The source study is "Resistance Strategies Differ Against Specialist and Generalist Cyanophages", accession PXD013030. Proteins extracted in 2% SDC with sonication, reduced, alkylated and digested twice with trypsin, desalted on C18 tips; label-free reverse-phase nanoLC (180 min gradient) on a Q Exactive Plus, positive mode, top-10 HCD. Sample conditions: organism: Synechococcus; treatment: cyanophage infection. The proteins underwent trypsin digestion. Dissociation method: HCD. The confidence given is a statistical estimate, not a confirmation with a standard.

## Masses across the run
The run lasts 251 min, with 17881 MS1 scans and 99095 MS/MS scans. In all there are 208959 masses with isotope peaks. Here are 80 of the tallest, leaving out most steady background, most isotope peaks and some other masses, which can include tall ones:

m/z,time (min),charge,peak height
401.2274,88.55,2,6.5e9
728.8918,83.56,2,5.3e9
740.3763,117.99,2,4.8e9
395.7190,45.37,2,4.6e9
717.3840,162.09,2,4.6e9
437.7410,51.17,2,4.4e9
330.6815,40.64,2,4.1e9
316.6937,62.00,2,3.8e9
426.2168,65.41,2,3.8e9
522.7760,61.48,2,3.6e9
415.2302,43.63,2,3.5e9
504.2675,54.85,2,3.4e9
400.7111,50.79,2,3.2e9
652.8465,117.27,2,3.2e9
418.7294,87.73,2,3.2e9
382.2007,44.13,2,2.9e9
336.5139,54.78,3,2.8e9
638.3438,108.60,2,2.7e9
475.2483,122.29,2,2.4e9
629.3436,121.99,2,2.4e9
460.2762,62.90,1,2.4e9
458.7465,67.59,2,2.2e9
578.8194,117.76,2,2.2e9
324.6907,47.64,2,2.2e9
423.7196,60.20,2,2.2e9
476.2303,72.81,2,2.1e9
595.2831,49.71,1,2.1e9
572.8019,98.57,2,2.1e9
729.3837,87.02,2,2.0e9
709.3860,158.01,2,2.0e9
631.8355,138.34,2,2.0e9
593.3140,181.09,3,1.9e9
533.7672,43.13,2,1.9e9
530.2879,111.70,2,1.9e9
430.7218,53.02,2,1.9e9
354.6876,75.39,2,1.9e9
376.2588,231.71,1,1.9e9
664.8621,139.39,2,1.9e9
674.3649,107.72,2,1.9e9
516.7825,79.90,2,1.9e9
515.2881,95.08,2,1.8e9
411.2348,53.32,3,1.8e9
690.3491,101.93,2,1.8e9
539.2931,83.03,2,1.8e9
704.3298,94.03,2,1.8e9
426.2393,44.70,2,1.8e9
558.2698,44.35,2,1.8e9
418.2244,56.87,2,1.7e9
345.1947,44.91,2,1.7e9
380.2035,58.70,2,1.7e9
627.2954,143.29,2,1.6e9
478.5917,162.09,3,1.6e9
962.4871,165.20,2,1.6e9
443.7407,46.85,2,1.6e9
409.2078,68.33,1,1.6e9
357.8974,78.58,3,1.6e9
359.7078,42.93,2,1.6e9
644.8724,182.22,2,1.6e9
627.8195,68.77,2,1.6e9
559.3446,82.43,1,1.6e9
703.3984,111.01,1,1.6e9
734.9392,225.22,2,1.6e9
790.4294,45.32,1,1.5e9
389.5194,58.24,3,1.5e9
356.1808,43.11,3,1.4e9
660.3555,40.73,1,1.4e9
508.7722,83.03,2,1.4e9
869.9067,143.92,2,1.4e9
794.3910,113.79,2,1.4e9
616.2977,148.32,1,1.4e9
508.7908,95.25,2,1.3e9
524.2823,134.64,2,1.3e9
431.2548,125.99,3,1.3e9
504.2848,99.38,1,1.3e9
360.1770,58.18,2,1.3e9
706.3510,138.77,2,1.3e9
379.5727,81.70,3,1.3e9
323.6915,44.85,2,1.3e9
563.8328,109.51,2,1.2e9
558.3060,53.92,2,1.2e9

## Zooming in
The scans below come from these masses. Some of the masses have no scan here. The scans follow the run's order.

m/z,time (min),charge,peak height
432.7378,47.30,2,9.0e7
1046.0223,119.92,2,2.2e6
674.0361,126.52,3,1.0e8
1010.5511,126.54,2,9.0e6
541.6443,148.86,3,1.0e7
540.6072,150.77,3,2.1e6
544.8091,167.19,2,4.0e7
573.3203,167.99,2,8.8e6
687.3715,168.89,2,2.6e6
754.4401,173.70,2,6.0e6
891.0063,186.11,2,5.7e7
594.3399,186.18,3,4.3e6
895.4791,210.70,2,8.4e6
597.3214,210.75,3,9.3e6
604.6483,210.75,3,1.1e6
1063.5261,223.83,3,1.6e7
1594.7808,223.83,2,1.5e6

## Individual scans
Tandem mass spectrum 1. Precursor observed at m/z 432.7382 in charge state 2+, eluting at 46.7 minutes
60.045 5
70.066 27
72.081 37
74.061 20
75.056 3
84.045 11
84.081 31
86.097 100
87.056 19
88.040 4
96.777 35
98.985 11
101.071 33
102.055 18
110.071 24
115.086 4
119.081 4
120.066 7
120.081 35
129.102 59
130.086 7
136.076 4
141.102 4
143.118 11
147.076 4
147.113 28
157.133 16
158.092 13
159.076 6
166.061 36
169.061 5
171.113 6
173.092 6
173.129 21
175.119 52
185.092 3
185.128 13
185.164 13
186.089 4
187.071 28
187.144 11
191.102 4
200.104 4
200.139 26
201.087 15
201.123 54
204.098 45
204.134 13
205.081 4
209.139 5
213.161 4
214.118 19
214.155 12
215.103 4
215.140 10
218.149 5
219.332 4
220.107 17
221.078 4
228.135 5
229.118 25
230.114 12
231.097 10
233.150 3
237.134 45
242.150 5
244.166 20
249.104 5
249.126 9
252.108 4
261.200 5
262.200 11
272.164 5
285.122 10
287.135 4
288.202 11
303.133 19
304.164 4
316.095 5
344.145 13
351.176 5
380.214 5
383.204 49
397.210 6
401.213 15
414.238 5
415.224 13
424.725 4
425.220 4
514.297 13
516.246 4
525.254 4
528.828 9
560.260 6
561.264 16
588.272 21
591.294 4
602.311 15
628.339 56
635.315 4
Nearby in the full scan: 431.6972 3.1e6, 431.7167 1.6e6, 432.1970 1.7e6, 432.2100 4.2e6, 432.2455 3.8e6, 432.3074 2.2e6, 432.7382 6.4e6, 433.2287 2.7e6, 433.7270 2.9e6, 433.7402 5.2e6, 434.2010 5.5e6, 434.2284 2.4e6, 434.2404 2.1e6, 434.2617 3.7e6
Leading candidate: VHNIPER
Chance of being right: 0.99
Fragment annotation:
175.119 y1
304.164 y2
401.213 y3
514.297 y4
628.339 y5
383.204 y6^2
237.134 b2
351.176 b3
158.092 y1-NH3
287.135 y2-NH3
209.139 a2
70.066 P immonium
72.081 V immonium
84.045 E-H2O immonium
86.097 L/I immonium
87.056 N immonium
102.055 E immonium
110.071 H immonium

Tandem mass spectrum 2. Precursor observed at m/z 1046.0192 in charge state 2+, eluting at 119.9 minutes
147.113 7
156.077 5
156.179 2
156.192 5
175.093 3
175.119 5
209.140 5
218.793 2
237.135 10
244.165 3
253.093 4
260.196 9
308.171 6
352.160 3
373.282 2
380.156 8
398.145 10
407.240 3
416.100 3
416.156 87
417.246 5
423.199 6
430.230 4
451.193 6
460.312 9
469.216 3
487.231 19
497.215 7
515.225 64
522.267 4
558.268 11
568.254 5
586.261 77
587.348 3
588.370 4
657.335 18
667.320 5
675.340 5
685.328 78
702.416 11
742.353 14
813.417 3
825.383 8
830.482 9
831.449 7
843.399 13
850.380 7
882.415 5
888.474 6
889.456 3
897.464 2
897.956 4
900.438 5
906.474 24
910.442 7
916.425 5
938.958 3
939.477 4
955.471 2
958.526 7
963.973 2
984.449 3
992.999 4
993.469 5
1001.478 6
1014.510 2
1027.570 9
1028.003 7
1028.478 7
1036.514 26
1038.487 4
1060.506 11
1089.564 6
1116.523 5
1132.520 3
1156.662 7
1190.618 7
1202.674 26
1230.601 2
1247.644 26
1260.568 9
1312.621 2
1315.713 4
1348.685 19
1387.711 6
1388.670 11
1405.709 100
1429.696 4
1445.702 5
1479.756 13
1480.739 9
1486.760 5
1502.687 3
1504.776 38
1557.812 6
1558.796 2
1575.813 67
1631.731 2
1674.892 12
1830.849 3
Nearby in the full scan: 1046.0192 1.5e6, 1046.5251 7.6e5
Leading candidate: YDHVAVGTGTMQQNQSLIK via the M+1 peak
Chance of being right: 0.99
Fragment annotation:
147.113 y1
260.196 y2
373.282 y3
460.312 y4
588.370 y5
702.416 y6
830.482 y7
958.526 y8
1089.564 y9
1190.618 y10
1247.644 y11
1348.685 y12
1405.709 y13
1504.776 y14
1575.813 y15
1674.892 y16
906.474 y17^2
416.156 b3
515.225 b4
586.261 b5
685.328 b6
742.353 b7
843.399 b8
1001.478 b10
1132.520 b11
1260.568 b12
1502.687 b14
1830.849 b17
1230.601 y11-NH3
1387.711 y13-H2O
1388.670 y13-NH3
1486.760 y14-H2O
1557.812 y15-H2O
1558.796 y15-NH3
897.464 y17-H2O^2
897.956 y17-NH3^2
955.471 y18-NH3^2
398.145 b3-H2O
497.215 b4-H2O
568.254 b5-H2O
667.320 b6-H2O
825.383 b8-H2O
882.415 b9-H2O
850.380 b16-H2O^2
487.231 a4
558.268 a5
657.335 a6
1036.514 precursor-H2O^2
209.140 HV-CO internal
237.135 HV internal
253.093 DH internal
308.171 HVA internal
352.160 DHV internal
407.240 HVAV internal
423.199 DHVA internal

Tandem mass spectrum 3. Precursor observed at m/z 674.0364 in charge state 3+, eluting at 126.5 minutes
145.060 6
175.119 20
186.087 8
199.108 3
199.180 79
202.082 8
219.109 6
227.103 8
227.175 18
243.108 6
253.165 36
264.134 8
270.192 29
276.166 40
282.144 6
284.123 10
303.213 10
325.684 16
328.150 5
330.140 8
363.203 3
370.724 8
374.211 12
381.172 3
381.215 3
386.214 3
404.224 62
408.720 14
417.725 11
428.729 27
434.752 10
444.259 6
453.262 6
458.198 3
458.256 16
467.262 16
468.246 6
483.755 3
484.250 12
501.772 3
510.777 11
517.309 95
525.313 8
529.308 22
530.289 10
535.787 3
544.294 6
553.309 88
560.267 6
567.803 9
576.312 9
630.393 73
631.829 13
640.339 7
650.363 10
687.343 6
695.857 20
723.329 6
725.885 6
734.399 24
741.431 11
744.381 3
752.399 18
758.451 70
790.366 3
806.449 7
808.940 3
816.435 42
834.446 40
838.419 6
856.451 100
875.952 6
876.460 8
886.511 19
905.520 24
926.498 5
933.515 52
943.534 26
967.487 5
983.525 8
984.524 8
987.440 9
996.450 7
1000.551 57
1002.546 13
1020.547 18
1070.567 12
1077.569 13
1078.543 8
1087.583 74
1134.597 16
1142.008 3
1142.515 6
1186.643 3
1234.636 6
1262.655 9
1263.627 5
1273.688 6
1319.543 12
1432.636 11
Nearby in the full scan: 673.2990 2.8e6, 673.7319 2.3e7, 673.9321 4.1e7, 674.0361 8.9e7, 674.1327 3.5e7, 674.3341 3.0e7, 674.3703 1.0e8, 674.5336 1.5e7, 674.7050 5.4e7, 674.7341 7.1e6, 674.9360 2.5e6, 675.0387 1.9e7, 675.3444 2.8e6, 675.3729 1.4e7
Leading candidate: LRPGEPPSVSGGQQLLQTR
Chance of being right: 0.99
Fragment annotation:
175.119 y1
276.166 y2
404.224 y3
517.309 y4
630.393 y5
758.451 y6
886.511 y7
943.534 y8
1000.551 y9
1087.583 y10
544.294 y10^2
1186.643 y11
1273.688 y12
734.399 y14^2
875.952 y17^2
270.192 b2
553.309 b5
650.363 b6
325.684 b6^2
374.211 b7^2
834.446 b8
417.725 b8^2
933.515 b9
467.262 b9^2
1020.547 b10
510.777 b10^2
1077.569 b11
1134.597 b12
567.803 b12^2
1262.655 b13
631.829 b13^2
695.857 b14^2
752.399 b15^2
808.940 b16^2
386.214 y3-H2O
741.431 y6-NH3
370.724 y6-H2O^2
434.752 y7-H2O^2
926.498 y8-NH3
983.525 y9-NH3
1070.567 y10-NH3
535.787 y10-NH3^2
725.885 y14-NH3^2
253.165 b2-NH3
816.435 b8-H2O
408.720 b8-H2O^2
458.256 b9-H2O^2
1002.546 b10-H2O
501.772 b10-H2O^2
687.343 b14-NH3^2
525.313 a5
806.449 a8
905.520 a9
145.060 SG internal
186.087 GQ internal
199.108 EP-CO internal
199.180 LL-CO internal
202.082 SGG internal
227.103 EP internal
227.175 LL internal
243.108 GGQ internal
264.134 PPS-H2O internal
282.144 PPS internal
284.123 PGE internal
330.140 SGGQ internal
381.215 PPSV internal
468.246 PPSVS internal
876.460 y17^2 isotope
984.524 y9-NH3 isotope

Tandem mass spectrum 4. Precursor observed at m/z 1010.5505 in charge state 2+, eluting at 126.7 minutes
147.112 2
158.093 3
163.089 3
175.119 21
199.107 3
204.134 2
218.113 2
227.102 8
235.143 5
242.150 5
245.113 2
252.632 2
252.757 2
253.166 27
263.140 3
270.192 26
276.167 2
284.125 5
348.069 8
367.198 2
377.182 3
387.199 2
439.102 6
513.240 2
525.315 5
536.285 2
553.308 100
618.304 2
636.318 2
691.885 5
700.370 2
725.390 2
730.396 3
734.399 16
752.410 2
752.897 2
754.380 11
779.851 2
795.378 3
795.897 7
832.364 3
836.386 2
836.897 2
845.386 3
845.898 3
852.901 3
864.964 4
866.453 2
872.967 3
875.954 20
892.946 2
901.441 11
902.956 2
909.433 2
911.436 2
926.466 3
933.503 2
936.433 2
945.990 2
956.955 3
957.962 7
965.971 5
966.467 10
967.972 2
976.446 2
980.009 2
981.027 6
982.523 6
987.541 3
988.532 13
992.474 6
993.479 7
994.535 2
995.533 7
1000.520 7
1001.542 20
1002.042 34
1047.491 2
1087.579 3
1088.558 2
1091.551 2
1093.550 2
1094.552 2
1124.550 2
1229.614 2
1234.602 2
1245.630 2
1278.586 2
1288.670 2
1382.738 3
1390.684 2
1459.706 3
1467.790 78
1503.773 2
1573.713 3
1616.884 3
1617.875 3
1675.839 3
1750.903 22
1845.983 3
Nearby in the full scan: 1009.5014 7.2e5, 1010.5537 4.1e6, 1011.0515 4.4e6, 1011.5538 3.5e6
The same neutral mass as scan 3, at another charge and at about the same time. Recurring here: that scan's b2, b5, b9, y1, y2, y10, y14^2 and y17^2.
Leading candidate: LRPGEPPSVSGGQQLLQTR
Chance of being right: 0.90
Fragment annotation:
175.119 y1
276.167 y2
1087.579 y10
1467.790 y14
734.399 y14^2
1750.903 y17
875.954 y17^2
270.192 b2
553.308 b5
933.503 b9
1503.773 b15
1616.884 b16
872.967 b17^2
1845.983 b18
158.093 y1-NH3
387.199 y3-NH3
725.390 y14-H2O^2
253.166 b2-NH3
536.285 b5-NH3
730.396 b7-NH3
1245.630 b13-NH3
525.315 a5
1001.542 precursor-H2O^2
1002.042 precursor-NH3^2
199.107 EP-CO internal
227.102 EP internal
242.150 QL internal
284.125 PGE internal
1617.875 b16 isotope

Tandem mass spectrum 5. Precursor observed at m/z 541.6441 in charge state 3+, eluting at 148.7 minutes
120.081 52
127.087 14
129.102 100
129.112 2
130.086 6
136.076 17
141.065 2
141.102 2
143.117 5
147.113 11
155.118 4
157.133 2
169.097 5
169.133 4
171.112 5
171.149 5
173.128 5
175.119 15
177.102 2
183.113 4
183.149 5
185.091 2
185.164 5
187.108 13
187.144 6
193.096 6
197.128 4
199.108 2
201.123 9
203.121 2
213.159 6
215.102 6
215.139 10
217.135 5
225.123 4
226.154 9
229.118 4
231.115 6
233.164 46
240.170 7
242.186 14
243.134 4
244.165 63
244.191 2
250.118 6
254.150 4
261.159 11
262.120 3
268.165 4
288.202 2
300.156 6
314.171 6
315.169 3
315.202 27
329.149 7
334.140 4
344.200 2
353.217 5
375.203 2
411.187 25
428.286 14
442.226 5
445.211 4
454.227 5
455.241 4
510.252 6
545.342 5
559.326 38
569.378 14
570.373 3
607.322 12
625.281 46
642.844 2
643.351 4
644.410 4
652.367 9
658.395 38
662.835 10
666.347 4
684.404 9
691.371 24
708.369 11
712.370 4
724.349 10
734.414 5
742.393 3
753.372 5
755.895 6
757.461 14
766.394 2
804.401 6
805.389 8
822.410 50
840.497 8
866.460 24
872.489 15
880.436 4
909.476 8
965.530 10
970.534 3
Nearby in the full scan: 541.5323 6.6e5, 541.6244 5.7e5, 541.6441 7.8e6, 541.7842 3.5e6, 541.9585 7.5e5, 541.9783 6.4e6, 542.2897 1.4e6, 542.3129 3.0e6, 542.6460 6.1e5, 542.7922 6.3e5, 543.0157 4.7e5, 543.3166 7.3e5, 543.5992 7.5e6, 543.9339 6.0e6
Leading candidate: IKPPTDVDVVMIAPK
Chance of being right: 0.99
Fragment annotation:
147.113 y1
244.165 y2
315.202 y3
428.286 y4
559.326 y5
658.395 y6
757.461 y7
872.489 y8
642.844 y12^2
691.371 y13^2
242.186 b2
652.367 b6
866.460 b8
965.530 b9
129.102 y1-H2O
130.086 y1-NH3
226.154 y2-H2O
314.171 VDV internal
344.200 VMI internal
411.187 PPTD internal
445.211 DVVM internal
510.252 PPTDV internal
625.281 PPTDVD internal

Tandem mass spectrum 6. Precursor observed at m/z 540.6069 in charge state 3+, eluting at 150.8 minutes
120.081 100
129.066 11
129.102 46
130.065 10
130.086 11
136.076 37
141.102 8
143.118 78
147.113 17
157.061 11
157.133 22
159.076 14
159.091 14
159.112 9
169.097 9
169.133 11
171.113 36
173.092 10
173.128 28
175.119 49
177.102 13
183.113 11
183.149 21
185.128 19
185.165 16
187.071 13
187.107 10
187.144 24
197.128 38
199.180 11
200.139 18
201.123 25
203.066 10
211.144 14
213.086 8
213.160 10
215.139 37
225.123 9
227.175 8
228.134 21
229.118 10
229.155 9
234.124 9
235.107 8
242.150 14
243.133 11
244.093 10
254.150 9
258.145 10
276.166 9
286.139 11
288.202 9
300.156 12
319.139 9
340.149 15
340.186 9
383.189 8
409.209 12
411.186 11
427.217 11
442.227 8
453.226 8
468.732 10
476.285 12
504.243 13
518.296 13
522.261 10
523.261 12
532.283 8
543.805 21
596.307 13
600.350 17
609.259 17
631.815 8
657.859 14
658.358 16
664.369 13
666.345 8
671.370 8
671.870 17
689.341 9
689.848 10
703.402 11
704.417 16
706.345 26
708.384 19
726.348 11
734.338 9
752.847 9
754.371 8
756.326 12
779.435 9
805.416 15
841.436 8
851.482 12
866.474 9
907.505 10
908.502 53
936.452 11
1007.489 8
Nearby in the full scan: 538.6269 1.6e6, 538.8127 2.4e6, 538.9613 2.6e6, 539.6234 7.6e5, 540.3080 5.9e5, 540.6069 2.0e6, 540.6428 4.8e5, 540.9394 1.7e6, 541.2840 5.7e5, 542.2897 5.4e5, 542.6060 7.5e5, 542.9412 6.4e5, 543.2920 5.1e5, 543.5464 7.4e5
Leading candidate: EIDALAAMVSDSNKR
Chance of being right: 0.99
Fragment annotation:
175.119 y1
706.345 y6
805.416 y7
936.452 y8
468.732 y8^2
1007.489 y9
504.243 y9^2
596.307 y11^2
689.341 y13^2
243.133 b2
225.123 b2-H2O
340.149 b3-H2O
411.186 b4-H2O
666.345 b7-H2O
215.139 a2
689.848 y13^2 isotope

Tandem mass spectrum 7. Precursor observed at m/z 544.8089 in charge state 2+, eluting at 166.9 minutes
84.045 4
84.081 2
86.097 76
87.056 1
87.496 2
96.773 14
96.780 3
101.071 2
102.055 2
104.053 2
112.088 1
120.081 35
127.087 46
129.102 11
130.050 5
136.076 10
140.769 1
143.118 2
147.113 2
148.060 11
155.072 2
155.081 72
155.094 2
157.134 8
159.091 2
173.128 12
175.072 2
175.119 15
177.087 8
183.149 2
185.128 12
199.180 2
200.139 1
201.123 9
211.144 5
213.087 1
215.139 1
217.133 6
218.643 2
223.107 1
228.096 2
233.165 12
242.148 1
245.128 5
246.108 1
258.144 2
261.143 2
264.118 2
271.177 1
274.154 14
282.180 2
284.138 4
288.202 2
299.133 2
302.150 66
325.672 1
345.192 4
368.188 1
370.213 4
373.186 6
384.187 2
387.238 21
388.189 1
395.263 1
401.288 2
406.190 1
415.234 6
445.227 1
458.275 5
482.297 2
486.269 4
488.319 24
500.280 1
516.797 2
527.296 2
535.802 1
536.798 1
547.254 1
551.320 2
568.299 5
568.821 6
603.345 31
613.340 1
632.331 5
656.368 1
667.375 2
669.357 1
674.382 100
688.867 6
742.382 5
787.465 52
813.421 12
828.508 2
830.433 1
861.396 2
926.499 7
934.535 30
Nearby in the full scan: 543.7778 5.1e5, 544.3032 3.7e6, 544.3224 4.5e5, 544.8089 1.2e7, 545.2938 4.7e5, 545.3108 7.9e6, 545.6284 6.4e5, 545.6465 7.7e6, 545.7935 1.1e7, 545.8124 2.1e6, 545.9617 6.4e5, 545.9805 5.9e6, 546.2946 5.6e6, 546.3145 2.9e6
Leading candidate: GPFIADSLLR
Chance of being right: 0.99
Fragment annotation:
175.119 y1
288.202 y2
401.288 y3
488.319 y4
603.345 y5
674.382 y6
787.465 y7
934.535 y8
155.081 b2
302.150 b3
415.234 b4
486.269 b5
271.177 y2-NH3
656.368 y6-H2O
284.138 b3-H2O
127.087 a2
274.154 a3
387.238 a4
458.275 a5
535.802 precursor-H2O^2
173.128 SL-CO internal
201.123 SL internal
217.133 PF-CO internal
245.128 PF internal
86.097 L/I immonium
112.088 R-NH3 immonium
120.081 F immonium
Looks chimeric with: IAISNPLLAETSHLR (3+), giving b2 185.128, y5 613.340, y6 742.382, y7 813.421, y8 926.499

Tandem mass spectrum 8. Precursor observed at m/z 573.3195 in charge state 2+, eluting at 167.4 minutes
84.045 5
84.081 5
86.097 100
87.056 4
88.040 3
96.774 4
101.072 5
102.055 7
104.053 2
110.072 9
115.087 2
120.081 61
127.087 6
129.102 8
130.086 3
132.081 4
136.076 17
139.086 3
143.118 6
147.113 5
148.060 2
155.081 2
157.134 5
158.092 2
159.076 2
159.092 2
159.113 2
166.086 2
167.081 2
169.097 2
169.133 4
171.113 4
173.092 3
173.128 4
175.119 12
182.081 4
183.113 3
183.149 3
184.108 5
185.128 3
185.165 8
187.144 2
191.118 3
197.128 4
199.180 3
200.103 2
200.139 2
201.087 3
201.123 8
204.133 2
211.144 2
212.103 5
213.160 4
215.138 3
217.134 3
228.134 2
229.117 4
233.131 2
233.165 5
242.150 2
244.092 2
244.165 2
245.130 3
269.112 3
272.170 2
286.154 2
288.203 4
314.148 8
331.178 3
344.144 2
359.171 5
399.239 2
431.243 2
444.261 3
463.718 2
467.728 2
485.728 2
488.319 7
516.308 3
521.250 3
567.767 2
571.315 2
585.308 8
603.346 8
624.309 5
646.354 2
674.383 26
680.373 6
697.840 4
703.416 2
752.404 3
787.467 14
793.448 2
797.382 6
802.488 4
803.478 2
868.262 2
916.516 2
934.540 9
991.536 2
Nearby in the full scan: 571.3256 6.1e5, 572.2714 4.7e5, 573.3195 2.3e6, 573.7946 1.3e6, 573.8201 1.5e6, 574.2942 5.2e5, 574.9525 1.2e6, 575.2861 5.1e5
Relative to scan 7, the neutral mass is about 57.02 Da heavier. The peaks in common include scan 7's y1, y2, y4, y5, y6, y7 and y8. Shifted by that mass: that scan's b2 to 212.103, b3 to 359.171.
Leading candidate: (cam)-GPFIADSLLR
Chance of being right: 0.70
Fragment annotation:
175.119 y1
288.203 y2
488.319 y4
603.346 y5
674.383 y6
787.467 y7
934.540 y8
212.103 b2
359.171 b3
158.092 y1-NH3
916.516 y8-H2O
87.056 a1
184.108 a2
331.178 a3
157.134 IA-CO internal
173.128 SL-CO internal
183.113 SL-H2O internal
185.128 IA internal
201.123 SL internal
217.134 PF-CO internal
245.130 PF internal
86.097 L/I immonium
88.040 D immonium
120.081 F immonium

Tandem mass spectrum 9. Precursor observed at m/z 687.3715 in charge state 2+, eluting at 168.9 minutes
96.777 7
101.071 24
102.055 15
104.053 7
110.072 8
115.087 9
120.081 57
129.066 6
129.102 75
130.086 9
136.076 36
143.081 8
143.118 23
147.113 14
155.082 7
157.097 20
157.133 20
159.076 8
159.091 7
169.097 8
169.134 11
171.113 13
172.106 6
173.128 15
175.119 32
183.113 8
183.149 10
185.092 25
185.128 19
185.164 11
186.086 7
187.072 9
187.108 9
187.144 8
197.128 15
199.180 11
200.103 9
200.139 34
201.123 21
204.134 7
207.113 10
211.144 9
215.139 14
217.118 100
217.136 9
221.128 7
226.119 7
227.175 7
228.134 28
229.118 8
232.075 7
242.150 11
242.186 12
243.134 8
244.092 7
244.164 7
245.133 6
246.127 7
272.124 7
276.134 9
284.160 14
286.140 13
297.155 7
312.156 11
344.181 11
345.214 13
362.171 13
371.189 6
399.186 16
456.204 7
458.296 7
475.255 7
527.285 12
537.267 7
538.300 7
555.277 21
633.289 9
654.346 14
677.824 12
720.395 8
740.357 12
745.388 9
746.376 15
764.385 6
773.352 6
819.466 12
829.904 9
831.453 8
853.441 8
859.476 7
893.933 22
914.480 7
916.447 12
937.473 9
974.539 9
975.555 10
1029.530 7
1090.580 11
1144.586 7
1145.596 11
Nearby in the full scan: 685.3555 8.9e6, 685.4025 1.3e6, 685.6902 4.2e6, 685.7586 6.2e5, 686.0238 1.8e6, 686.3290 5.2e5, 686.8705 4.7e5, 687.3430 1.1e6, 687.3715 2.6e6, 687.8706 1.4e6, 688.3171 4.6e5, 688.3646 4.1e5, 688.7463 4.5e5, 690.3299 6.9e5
Leading candidate: SPVDGVVFDLKPT
Chance of being right: 0.99
Fragment annotation:
217.118 y2
345.214 y3
458.296 y4
720.395 y6
819.466 y7
975.555 y9
1090.580 y10
185.092 b2
284.160 b3
399.186 b4
456.204 b5
555.277 b6
654.346 b7
916.447 b9
1029.530 b10
102.055 y1-H2O
537.267 b6-H2O
157.097 a2
527.285 a6
272.124 VDG internal
312.156 PVD internal
362.171 VFD internal
475.255 VFDL internal
120.081 F immonium

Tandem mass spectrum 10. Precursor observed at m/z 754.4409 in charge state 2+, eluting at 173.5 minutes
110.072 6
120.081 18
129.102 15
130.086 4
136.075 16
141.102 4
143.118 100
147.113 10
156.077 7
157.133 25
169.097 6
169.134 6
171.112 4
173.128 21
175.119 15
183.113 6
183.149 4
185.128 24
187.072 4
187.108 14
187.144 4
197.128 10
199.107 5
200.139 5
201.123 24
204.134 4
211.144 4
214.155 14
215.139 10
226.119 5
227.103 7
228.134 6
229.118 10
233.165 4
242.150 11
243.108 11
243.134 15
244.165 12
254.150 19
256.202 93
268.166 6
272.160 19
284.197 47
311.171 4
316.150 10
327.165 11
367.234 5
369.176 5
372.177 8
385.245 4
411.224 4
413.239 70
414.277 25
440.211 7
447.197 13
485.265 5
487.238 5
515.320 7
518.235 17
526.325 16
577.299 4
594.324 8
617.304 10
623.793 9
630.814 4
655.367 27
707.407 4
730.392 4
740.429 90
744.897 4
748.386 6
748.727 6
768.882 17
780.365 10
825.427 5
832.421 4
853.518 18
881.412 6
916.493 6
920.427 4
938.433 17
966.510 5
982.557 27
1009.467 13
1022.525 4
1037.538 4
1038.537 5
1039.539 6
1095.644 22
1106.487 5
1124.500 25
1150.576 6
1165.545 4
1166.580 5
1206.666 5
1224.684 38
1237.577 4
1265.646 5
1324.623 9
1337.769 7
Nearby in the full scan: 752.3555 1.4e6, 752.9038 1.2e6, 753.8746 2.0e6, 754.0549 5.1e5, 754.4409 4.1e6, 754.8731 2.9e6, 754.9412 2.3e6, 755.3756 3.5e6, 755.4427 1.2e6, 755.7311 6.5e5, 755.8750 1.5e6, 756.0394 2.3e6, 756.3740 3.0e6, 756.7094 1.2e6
Leading candidate: (cam)-ILEIEIPQTPAVK
Chance of being right: 0.85
Fragment annotation:
147.113 y1
414.277 y4
515.320 y5
740.429 y7
853.518 y8
982.557 y9
1095.644 y10
1224.684 y11
1337.769 y12
171.112 b1
284.197 b2
413.239 b3
526.325 b4
655.367 b5
129.102 y1-H2O
130.086 y1-NH3
1206.666 y11-H2O
143.118 a1
256.202 a2
385.245 a3
141.102 PA-CO internal
169.097 PA internal
183.149 IP-CO internal
199.107 TP internal
211.144 IP internal
215.139 LE-CO internal
226.119 PQ internal
243.134 LE internal
268.166 PAV internal
327.165 PQT internal
372.177 EIE internal
594.324 PQTPAV internal

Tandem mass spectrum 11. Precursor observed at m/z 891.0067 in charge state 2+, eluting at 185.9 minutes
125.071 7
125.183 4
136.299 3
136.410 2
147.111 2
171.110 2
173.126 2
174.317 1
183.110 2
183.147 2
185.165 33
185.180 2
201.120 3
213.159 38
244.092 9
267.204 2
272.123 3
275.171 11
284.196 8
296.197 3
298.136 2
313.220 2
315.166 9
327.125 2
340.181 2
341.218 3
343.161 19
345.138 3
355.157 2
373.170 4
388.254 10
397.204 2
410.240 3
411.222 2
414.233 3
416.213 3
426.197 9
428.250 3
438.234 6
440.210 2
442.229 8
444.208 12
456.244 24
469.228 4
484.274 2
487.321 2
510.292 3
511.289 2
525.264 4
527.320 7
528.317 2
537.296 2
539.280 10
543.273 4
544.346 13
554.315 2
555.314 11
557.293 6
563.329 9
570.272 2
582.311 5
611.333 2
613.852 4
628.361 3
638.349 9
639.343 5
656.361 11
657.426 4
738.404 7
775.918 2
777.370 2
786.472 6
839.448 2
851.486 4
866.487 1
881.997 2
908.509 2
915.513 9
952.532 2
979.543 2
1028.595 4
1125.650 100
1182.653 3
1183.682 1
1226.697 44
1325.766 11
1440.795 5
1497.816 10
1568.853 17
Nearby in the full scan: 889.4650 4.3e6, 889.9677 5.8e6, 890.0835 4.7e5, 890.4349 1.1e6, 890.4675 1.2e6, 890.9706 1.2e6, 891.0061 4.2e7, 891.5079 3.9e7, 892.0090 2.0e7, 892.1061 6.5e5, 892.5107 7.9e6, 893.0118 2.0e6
Leading candidate: IVAGDVTPIEEIGVIGAK
Chance of being right: 0.99
Fragment annotation:
147.111 y1
275.171 y3
388.254 y4
487.321 y5
544.346 y6
657.426 y7
786.472 y8
915.513 y9
1028.595 y10
1125.650 y11
563.329 y11^2
1226.697 y12
613.852 y12^2
1325.766 y13
1440.795 y14
1497.816 y15
1568.853 y16
213.159 b2
284.196 b3
341.218 b4
456.244 b5
555.314 b6
656.361 b7
201.120 y2-NH3
527.320 y6-NH3
775.918 y16-H2O^2
438.234 b5-H2O
638.349 b7-H2O
185.165 a2
313.220 a4
428.250 a5
628.361 a7
881.997 precursor-H2O^2
244.092 AGD internal
272.123 GDV internal
343.161 VAGD internal
373.170 GDVT internal
469.228 PIEE internal
582.311 PIEEI internal

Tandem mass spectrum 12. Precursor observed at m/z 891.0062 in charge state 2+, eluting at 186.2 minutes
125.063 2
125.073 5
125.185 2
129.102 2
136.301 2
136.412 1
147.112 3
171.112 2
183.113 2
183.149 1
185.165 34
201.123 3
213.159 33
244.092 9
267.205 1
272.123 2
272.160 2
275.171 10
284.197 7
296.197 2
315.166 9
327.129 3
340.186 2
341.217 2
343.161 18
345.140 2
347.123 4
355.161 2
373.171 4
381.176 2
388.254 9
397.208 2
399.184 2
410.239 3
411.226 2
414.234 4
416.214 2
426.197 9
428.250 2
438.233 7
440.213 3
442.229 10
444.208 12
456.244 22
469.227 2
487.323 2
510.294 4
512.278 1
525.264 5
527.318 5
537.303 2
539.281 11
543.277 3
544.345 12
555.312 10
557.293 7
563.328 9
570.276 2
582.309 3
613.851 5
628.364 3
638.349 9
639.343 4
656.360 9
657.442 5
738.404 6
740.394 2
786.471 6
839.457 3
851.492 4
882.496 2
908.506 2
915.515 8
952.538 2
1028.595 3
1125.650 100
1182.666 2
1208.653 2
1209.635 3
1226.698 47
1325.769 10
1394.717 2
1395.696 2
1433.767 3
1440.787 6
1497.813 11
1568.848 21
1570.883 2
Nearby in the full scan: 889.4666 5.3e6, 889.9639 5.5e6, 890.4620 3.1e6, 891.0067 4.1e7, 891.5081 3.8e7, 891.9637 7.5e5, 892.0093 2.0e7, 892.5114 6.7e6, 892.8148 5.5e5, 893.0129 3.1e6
Same precursor as scan 11 and at about the same time. The peaks in common include that scan's y11, y11^2, y12, y12^2, y13, y14, y15 and y16.
Leading candidate: IVAGDVTPIEEIGVIGAK
Chance of being right: 0.99
Fragment annotation:
147.112 y1
275.171 y3
388.254 y4
487.323 y5
544.345 y6
786.471 y8
915.515 y9
1028.595 y10
1125.650 y11
563.328 y11^2
1226.698 y12
613.851 y12^2
1325.769 y13
1440.787 y14
1497.813 y15
1568.848 y16
213.159 b2
284.197 b3
341.217 b4
456.244 b5
555.312 b6
656.360 b7
129.102 y1-H2O
201.123 y2-NH3
527.318 y6-NH3
438.233 b5-H2O
537.303 b6-H2O
638.349 b7-H2O
185.165 a2
428.250 a5
628.364 a7
882.496 precursor-NH3^2
171.112 VA internal
244.092 AGD internal
272.123 GDV internal
340.186 PIE internal
343.161 VAGD internal
373.171 GDVT internal
469.227 PIEE internal
582.309 PIEEI internal

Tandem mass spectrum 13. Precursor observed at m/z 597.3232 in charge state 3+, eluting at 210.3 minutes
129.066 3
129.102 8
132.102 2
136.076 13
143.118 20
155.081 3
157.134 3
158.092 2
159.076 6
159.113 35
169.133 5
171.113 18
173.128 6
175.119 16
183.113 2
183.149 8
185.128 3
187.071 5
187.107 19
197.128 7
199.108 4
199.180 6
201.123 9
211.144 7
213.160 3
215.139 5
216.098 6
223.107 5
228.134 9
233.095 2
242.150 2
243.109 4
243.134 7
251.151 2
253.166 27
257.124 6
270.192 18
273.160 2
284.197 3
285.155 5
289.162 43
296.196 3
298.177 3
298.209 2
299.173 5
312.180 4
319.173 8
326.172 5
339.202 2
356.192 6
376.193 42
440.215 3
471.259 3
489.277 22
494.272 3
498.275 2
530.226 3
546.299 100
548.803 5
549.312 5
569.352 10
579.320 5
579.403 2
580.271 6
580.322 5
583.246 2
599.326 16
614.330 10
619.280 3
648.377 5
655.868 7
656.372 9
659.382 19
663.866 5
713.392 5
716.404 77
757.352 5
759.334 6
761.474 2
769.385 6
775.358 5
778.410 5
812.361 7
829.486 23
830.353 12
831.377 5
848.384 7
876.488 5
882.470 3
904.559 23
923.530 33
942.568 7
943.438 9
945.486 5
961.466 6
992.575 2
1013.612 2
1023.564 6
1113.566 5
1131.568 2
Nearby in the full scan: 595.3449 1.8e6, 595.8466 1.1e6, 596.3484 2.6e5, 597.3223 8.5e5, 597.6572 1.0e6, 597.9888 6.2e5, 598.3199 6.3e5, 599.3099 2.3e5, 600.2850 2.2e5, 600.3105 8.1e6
Leading candidate: SVMTEAGTALLGIGIGSGR
Chance of being right: 0.99
Fragment annotation:
175.119 y1
319.173 y3
376.193 y4
489.277 y5
546.299 y6
659.382 y7
716.404 y8
829.486 y9
942.568 y10
1013.612 y11
187.107 b2
619.280 b6
848.384 b9
961.466 b10
1131.568 b12
158.092 y1-NH3
549.312 y12-NH3^2
530.226 b5-H2O
759.334 b8-H2O
1113.566 b12-H2O
159.113 a2
129.066 AG internal
143.118 LG-CO internal
157.134 AL-CO internal
159.076 GT internal
171.113 LG internal
185.128 AL internal
228.134 GIG internal
233.095 MT internal
284.197 LLG internal
298.209 ALL internal

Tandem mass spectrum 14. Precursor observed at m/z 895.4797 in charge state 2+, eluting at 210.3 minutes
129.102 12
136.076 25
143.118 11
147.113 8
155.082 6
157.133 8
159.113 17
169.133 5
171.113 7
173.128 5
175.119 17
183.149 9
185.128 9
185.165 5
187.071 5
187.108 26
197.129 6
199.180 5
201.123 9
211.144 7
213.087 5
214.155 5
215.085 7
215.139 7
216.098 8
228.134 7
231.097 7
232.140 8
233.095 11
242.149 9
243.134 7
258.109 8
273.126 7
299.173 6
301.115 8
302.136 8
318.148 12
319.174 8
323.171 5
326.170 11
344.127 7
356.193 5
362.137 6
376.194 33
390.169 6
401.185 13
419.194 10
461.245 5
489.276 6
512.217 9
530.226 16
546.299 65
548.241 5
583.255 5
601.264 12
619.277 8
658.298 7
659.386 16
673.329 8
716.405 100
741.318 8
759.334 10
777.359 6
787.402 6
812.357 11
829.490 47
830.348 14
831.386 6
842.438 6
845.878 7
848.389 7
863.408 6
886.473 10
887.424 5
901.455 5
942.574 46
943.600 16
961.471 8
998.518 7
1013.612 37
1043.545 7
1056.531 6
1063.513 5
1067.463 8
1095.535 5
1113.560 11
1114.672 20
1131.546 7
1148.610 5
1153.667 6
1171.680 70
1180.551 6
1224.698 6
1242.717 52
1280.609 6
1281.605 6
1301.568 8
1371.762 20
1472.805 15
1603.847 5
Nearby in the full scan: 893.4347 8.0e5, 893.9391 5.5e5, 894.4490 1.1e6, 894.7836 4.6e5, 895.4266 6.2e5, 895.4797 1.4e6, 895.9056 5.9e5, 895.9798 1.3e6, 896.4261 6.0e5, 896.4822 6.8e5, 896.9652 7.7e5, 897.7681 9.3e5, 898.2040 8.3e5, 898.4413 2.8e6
Same neutral mass as scan 13, at another charge and at about the same time. Recurring here: that scan's y4, y5, y6, y7, y8, y9, y10 and y11.
Leading candidate: SVMTEAGTALLGIGIGSGR
Chance of being right: 0.99
Fragment annotation:
175.119 y1
232.140 y2
319.174 y3
376.194 y4
489.276 y5
546.299 y6
659.386 y7
716.405 y8
829.490 y9
942.574 y10
1013.612 y11
1171.680 y13
1242.717 y14
1371.762 y15
1472.805 y16
1603.847 y17
187.108 b2
318.148 b3
419.194 b4
548.241 b5
619.277 b6
848.389 b9
961.471 b10
1153.667 y13-H2O
1224.698 y14-H2O
401.185 b4-H2O
530.226 b5-H2O
601.264 b6-H2O
759.334 b8-H2O
1056.531 b11-H2O
1113.560 b12-H2O
159.113 a2
886.473 precursor-H2O^2
143.118 LG-CO internal
157.133 AL-CO internal
171.113 LG internal
185.128 AL internal
213.087 TE-H2O internal
215.085 MT-H2O internal
228.134 GIG internal
231.097 TE internal
233.095 MT internal
258.109 EAG internal
302.136 TEA internal
344.127 MTE-H2O internal
362.137 MTE internal

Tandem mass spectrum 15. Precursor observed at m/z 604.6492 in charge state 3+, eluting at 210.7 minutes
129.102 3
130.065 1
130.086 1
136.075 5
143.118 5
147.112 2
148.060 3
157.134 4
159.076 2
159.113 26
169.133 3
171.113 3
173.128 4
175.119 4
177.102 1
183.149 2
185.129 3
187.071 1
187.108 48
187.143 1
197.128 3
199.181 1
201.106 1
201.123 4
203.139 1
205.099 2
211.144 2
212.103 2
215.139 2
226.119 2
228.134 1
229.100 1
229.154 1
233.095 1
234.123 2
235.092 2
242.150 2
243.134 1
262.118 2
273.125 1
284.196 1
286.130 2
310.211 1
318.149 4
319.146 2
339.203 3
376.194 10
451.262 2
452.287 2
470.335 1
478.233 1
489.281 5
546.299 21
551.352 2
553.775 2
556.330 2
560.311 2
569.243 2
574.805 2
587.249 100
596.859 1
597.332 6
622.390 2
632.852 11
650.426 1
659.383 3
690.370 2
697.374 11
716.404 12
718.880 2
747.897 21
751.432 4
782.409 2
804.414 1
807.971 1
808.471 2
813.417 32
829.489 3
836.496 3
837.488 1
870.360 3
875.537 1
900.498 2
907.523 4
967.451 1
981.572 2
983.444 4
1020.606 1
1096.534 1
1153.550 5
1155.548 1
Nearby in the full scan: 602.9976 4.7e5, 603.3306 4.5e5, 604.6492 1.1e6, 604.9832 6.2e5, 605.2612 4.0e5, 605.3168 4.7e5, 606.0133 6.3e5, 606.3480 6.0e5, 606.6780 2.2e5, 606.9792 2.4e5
Leading candidate: no confident match

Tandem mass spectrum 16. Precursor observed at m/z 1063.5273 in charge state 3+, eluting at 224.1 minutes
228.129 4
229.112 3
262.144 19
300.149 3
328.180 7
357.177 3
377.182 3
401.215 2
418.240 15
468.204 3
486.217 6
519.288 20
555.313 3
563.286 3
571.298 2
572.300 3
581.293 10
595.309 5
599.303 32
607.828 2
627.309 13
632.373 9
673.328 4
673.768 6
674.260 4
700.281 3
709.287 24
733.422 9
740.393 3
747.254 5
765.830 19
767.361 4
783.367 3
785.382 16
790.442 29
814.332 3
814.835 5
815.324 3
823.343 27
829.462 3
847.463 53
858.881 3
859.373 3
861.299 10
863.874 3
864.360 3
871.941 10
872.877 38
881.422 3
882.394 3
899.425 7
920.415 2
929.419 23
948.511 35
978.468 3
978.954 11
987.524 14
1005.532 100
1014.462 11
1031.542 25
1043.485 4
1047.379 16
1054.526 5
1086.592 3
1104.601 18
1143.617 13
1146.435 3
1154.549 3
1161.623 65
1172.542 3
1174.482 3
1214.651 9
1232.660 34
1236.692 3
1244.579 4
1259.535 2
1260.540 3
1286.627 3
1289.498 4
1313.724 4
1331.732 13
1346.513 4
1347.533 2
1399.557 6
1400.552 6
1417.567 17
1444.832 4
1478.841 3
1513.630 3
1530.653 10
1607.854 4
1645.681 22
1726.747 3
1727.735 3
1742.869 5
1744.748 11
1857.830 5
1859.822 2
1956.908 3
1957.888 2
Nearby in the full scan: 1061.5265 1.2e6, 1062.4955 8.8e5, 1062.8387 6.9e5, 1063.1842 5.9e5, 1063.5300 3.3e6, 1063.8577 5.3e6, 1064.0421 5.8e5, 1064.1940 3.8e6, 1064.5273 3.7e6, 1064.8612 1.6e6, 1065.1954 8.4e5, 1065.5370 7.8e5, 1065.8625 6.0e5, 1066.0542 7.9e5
Leading candidate: TTGPEIWNDC(cam)DGAIDVLVAGVGTGGTITGVSR
Chance of being right: 0.99
Fragment annotation:
418.240 y4
519.288 y5
632.373 y6
733.422 y7
790.442 y8
847.463 y9
948.511 y10
1005.532 y11
1104.601 y12
1161.623 y13
1232.660 y14
1331.732 y15
357.177 b4
486.217 b5
599.303 b6
785.382 b7
899.425 b8
1014.462 b9
1174.482 b10
1417.567 b13
1530.653 b14
1645.681 b15
1744.748 b16
1857.830 b17
1956.908 b18
401.215 y4-NH3
987.524 y11-H2O
1086.592 y12-H2O
1143.617 y13-H2O
1214.651 y14-H2O
607.828 y14-H2O^2
1313.724 y15-H2O
1286.627 y26-H2O^2
468.204 b5-H2O
581.293 b6-H2O
881.422 b8-H2O
882.394 b8-NH3
1399.557 b13-H2O
1400.552 b13-NH3
1513.630 b14-NH3
1726.747 b16-H2O
1727.735 b16-NH3

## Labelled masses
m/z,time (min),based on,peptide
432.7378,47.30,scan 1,VHNIPER
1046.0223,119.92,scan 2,YDHVAVGTGTMQQNQSLIK via the M+1 peak
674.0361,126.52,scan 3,LRPGEPPSVSGGQQLLQTR
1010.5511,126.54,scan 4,LRPGEPPSVSGGQQLLQTR
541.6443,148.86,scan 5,IKPPTDVDVVMIAPK
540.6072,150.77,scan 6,EIDALAAMVSDSNKR
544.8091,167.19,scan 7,GPFIADSLLR
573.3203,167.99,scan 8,(cam)-GPFIADSLLR (uncertain)
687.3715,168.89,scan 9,SPVDGVVFDLKPT
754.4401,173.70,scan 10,(cam)-ILEIEIPQTPAVK
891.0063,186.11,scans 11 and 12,IVAGDVTPIEEIGVIGAK
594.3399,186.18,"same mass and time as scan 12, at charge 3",IVAGDVTPIEEIGVIGAK
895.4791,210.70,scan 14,SVMTEAGTALLGIGIGSGR
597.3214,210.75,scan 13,SVMTEAGTALLGIGIGSGR
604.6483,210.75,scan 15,not assigned
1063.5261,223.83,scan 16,TTGPEIWNDC(cam)DGAIDVLVAGVGTGGTITGVSR
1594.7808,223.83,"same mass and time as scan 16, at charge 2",TTGPEIWNDC(cam)DGAIDVLVAGVGTGGTITGVSR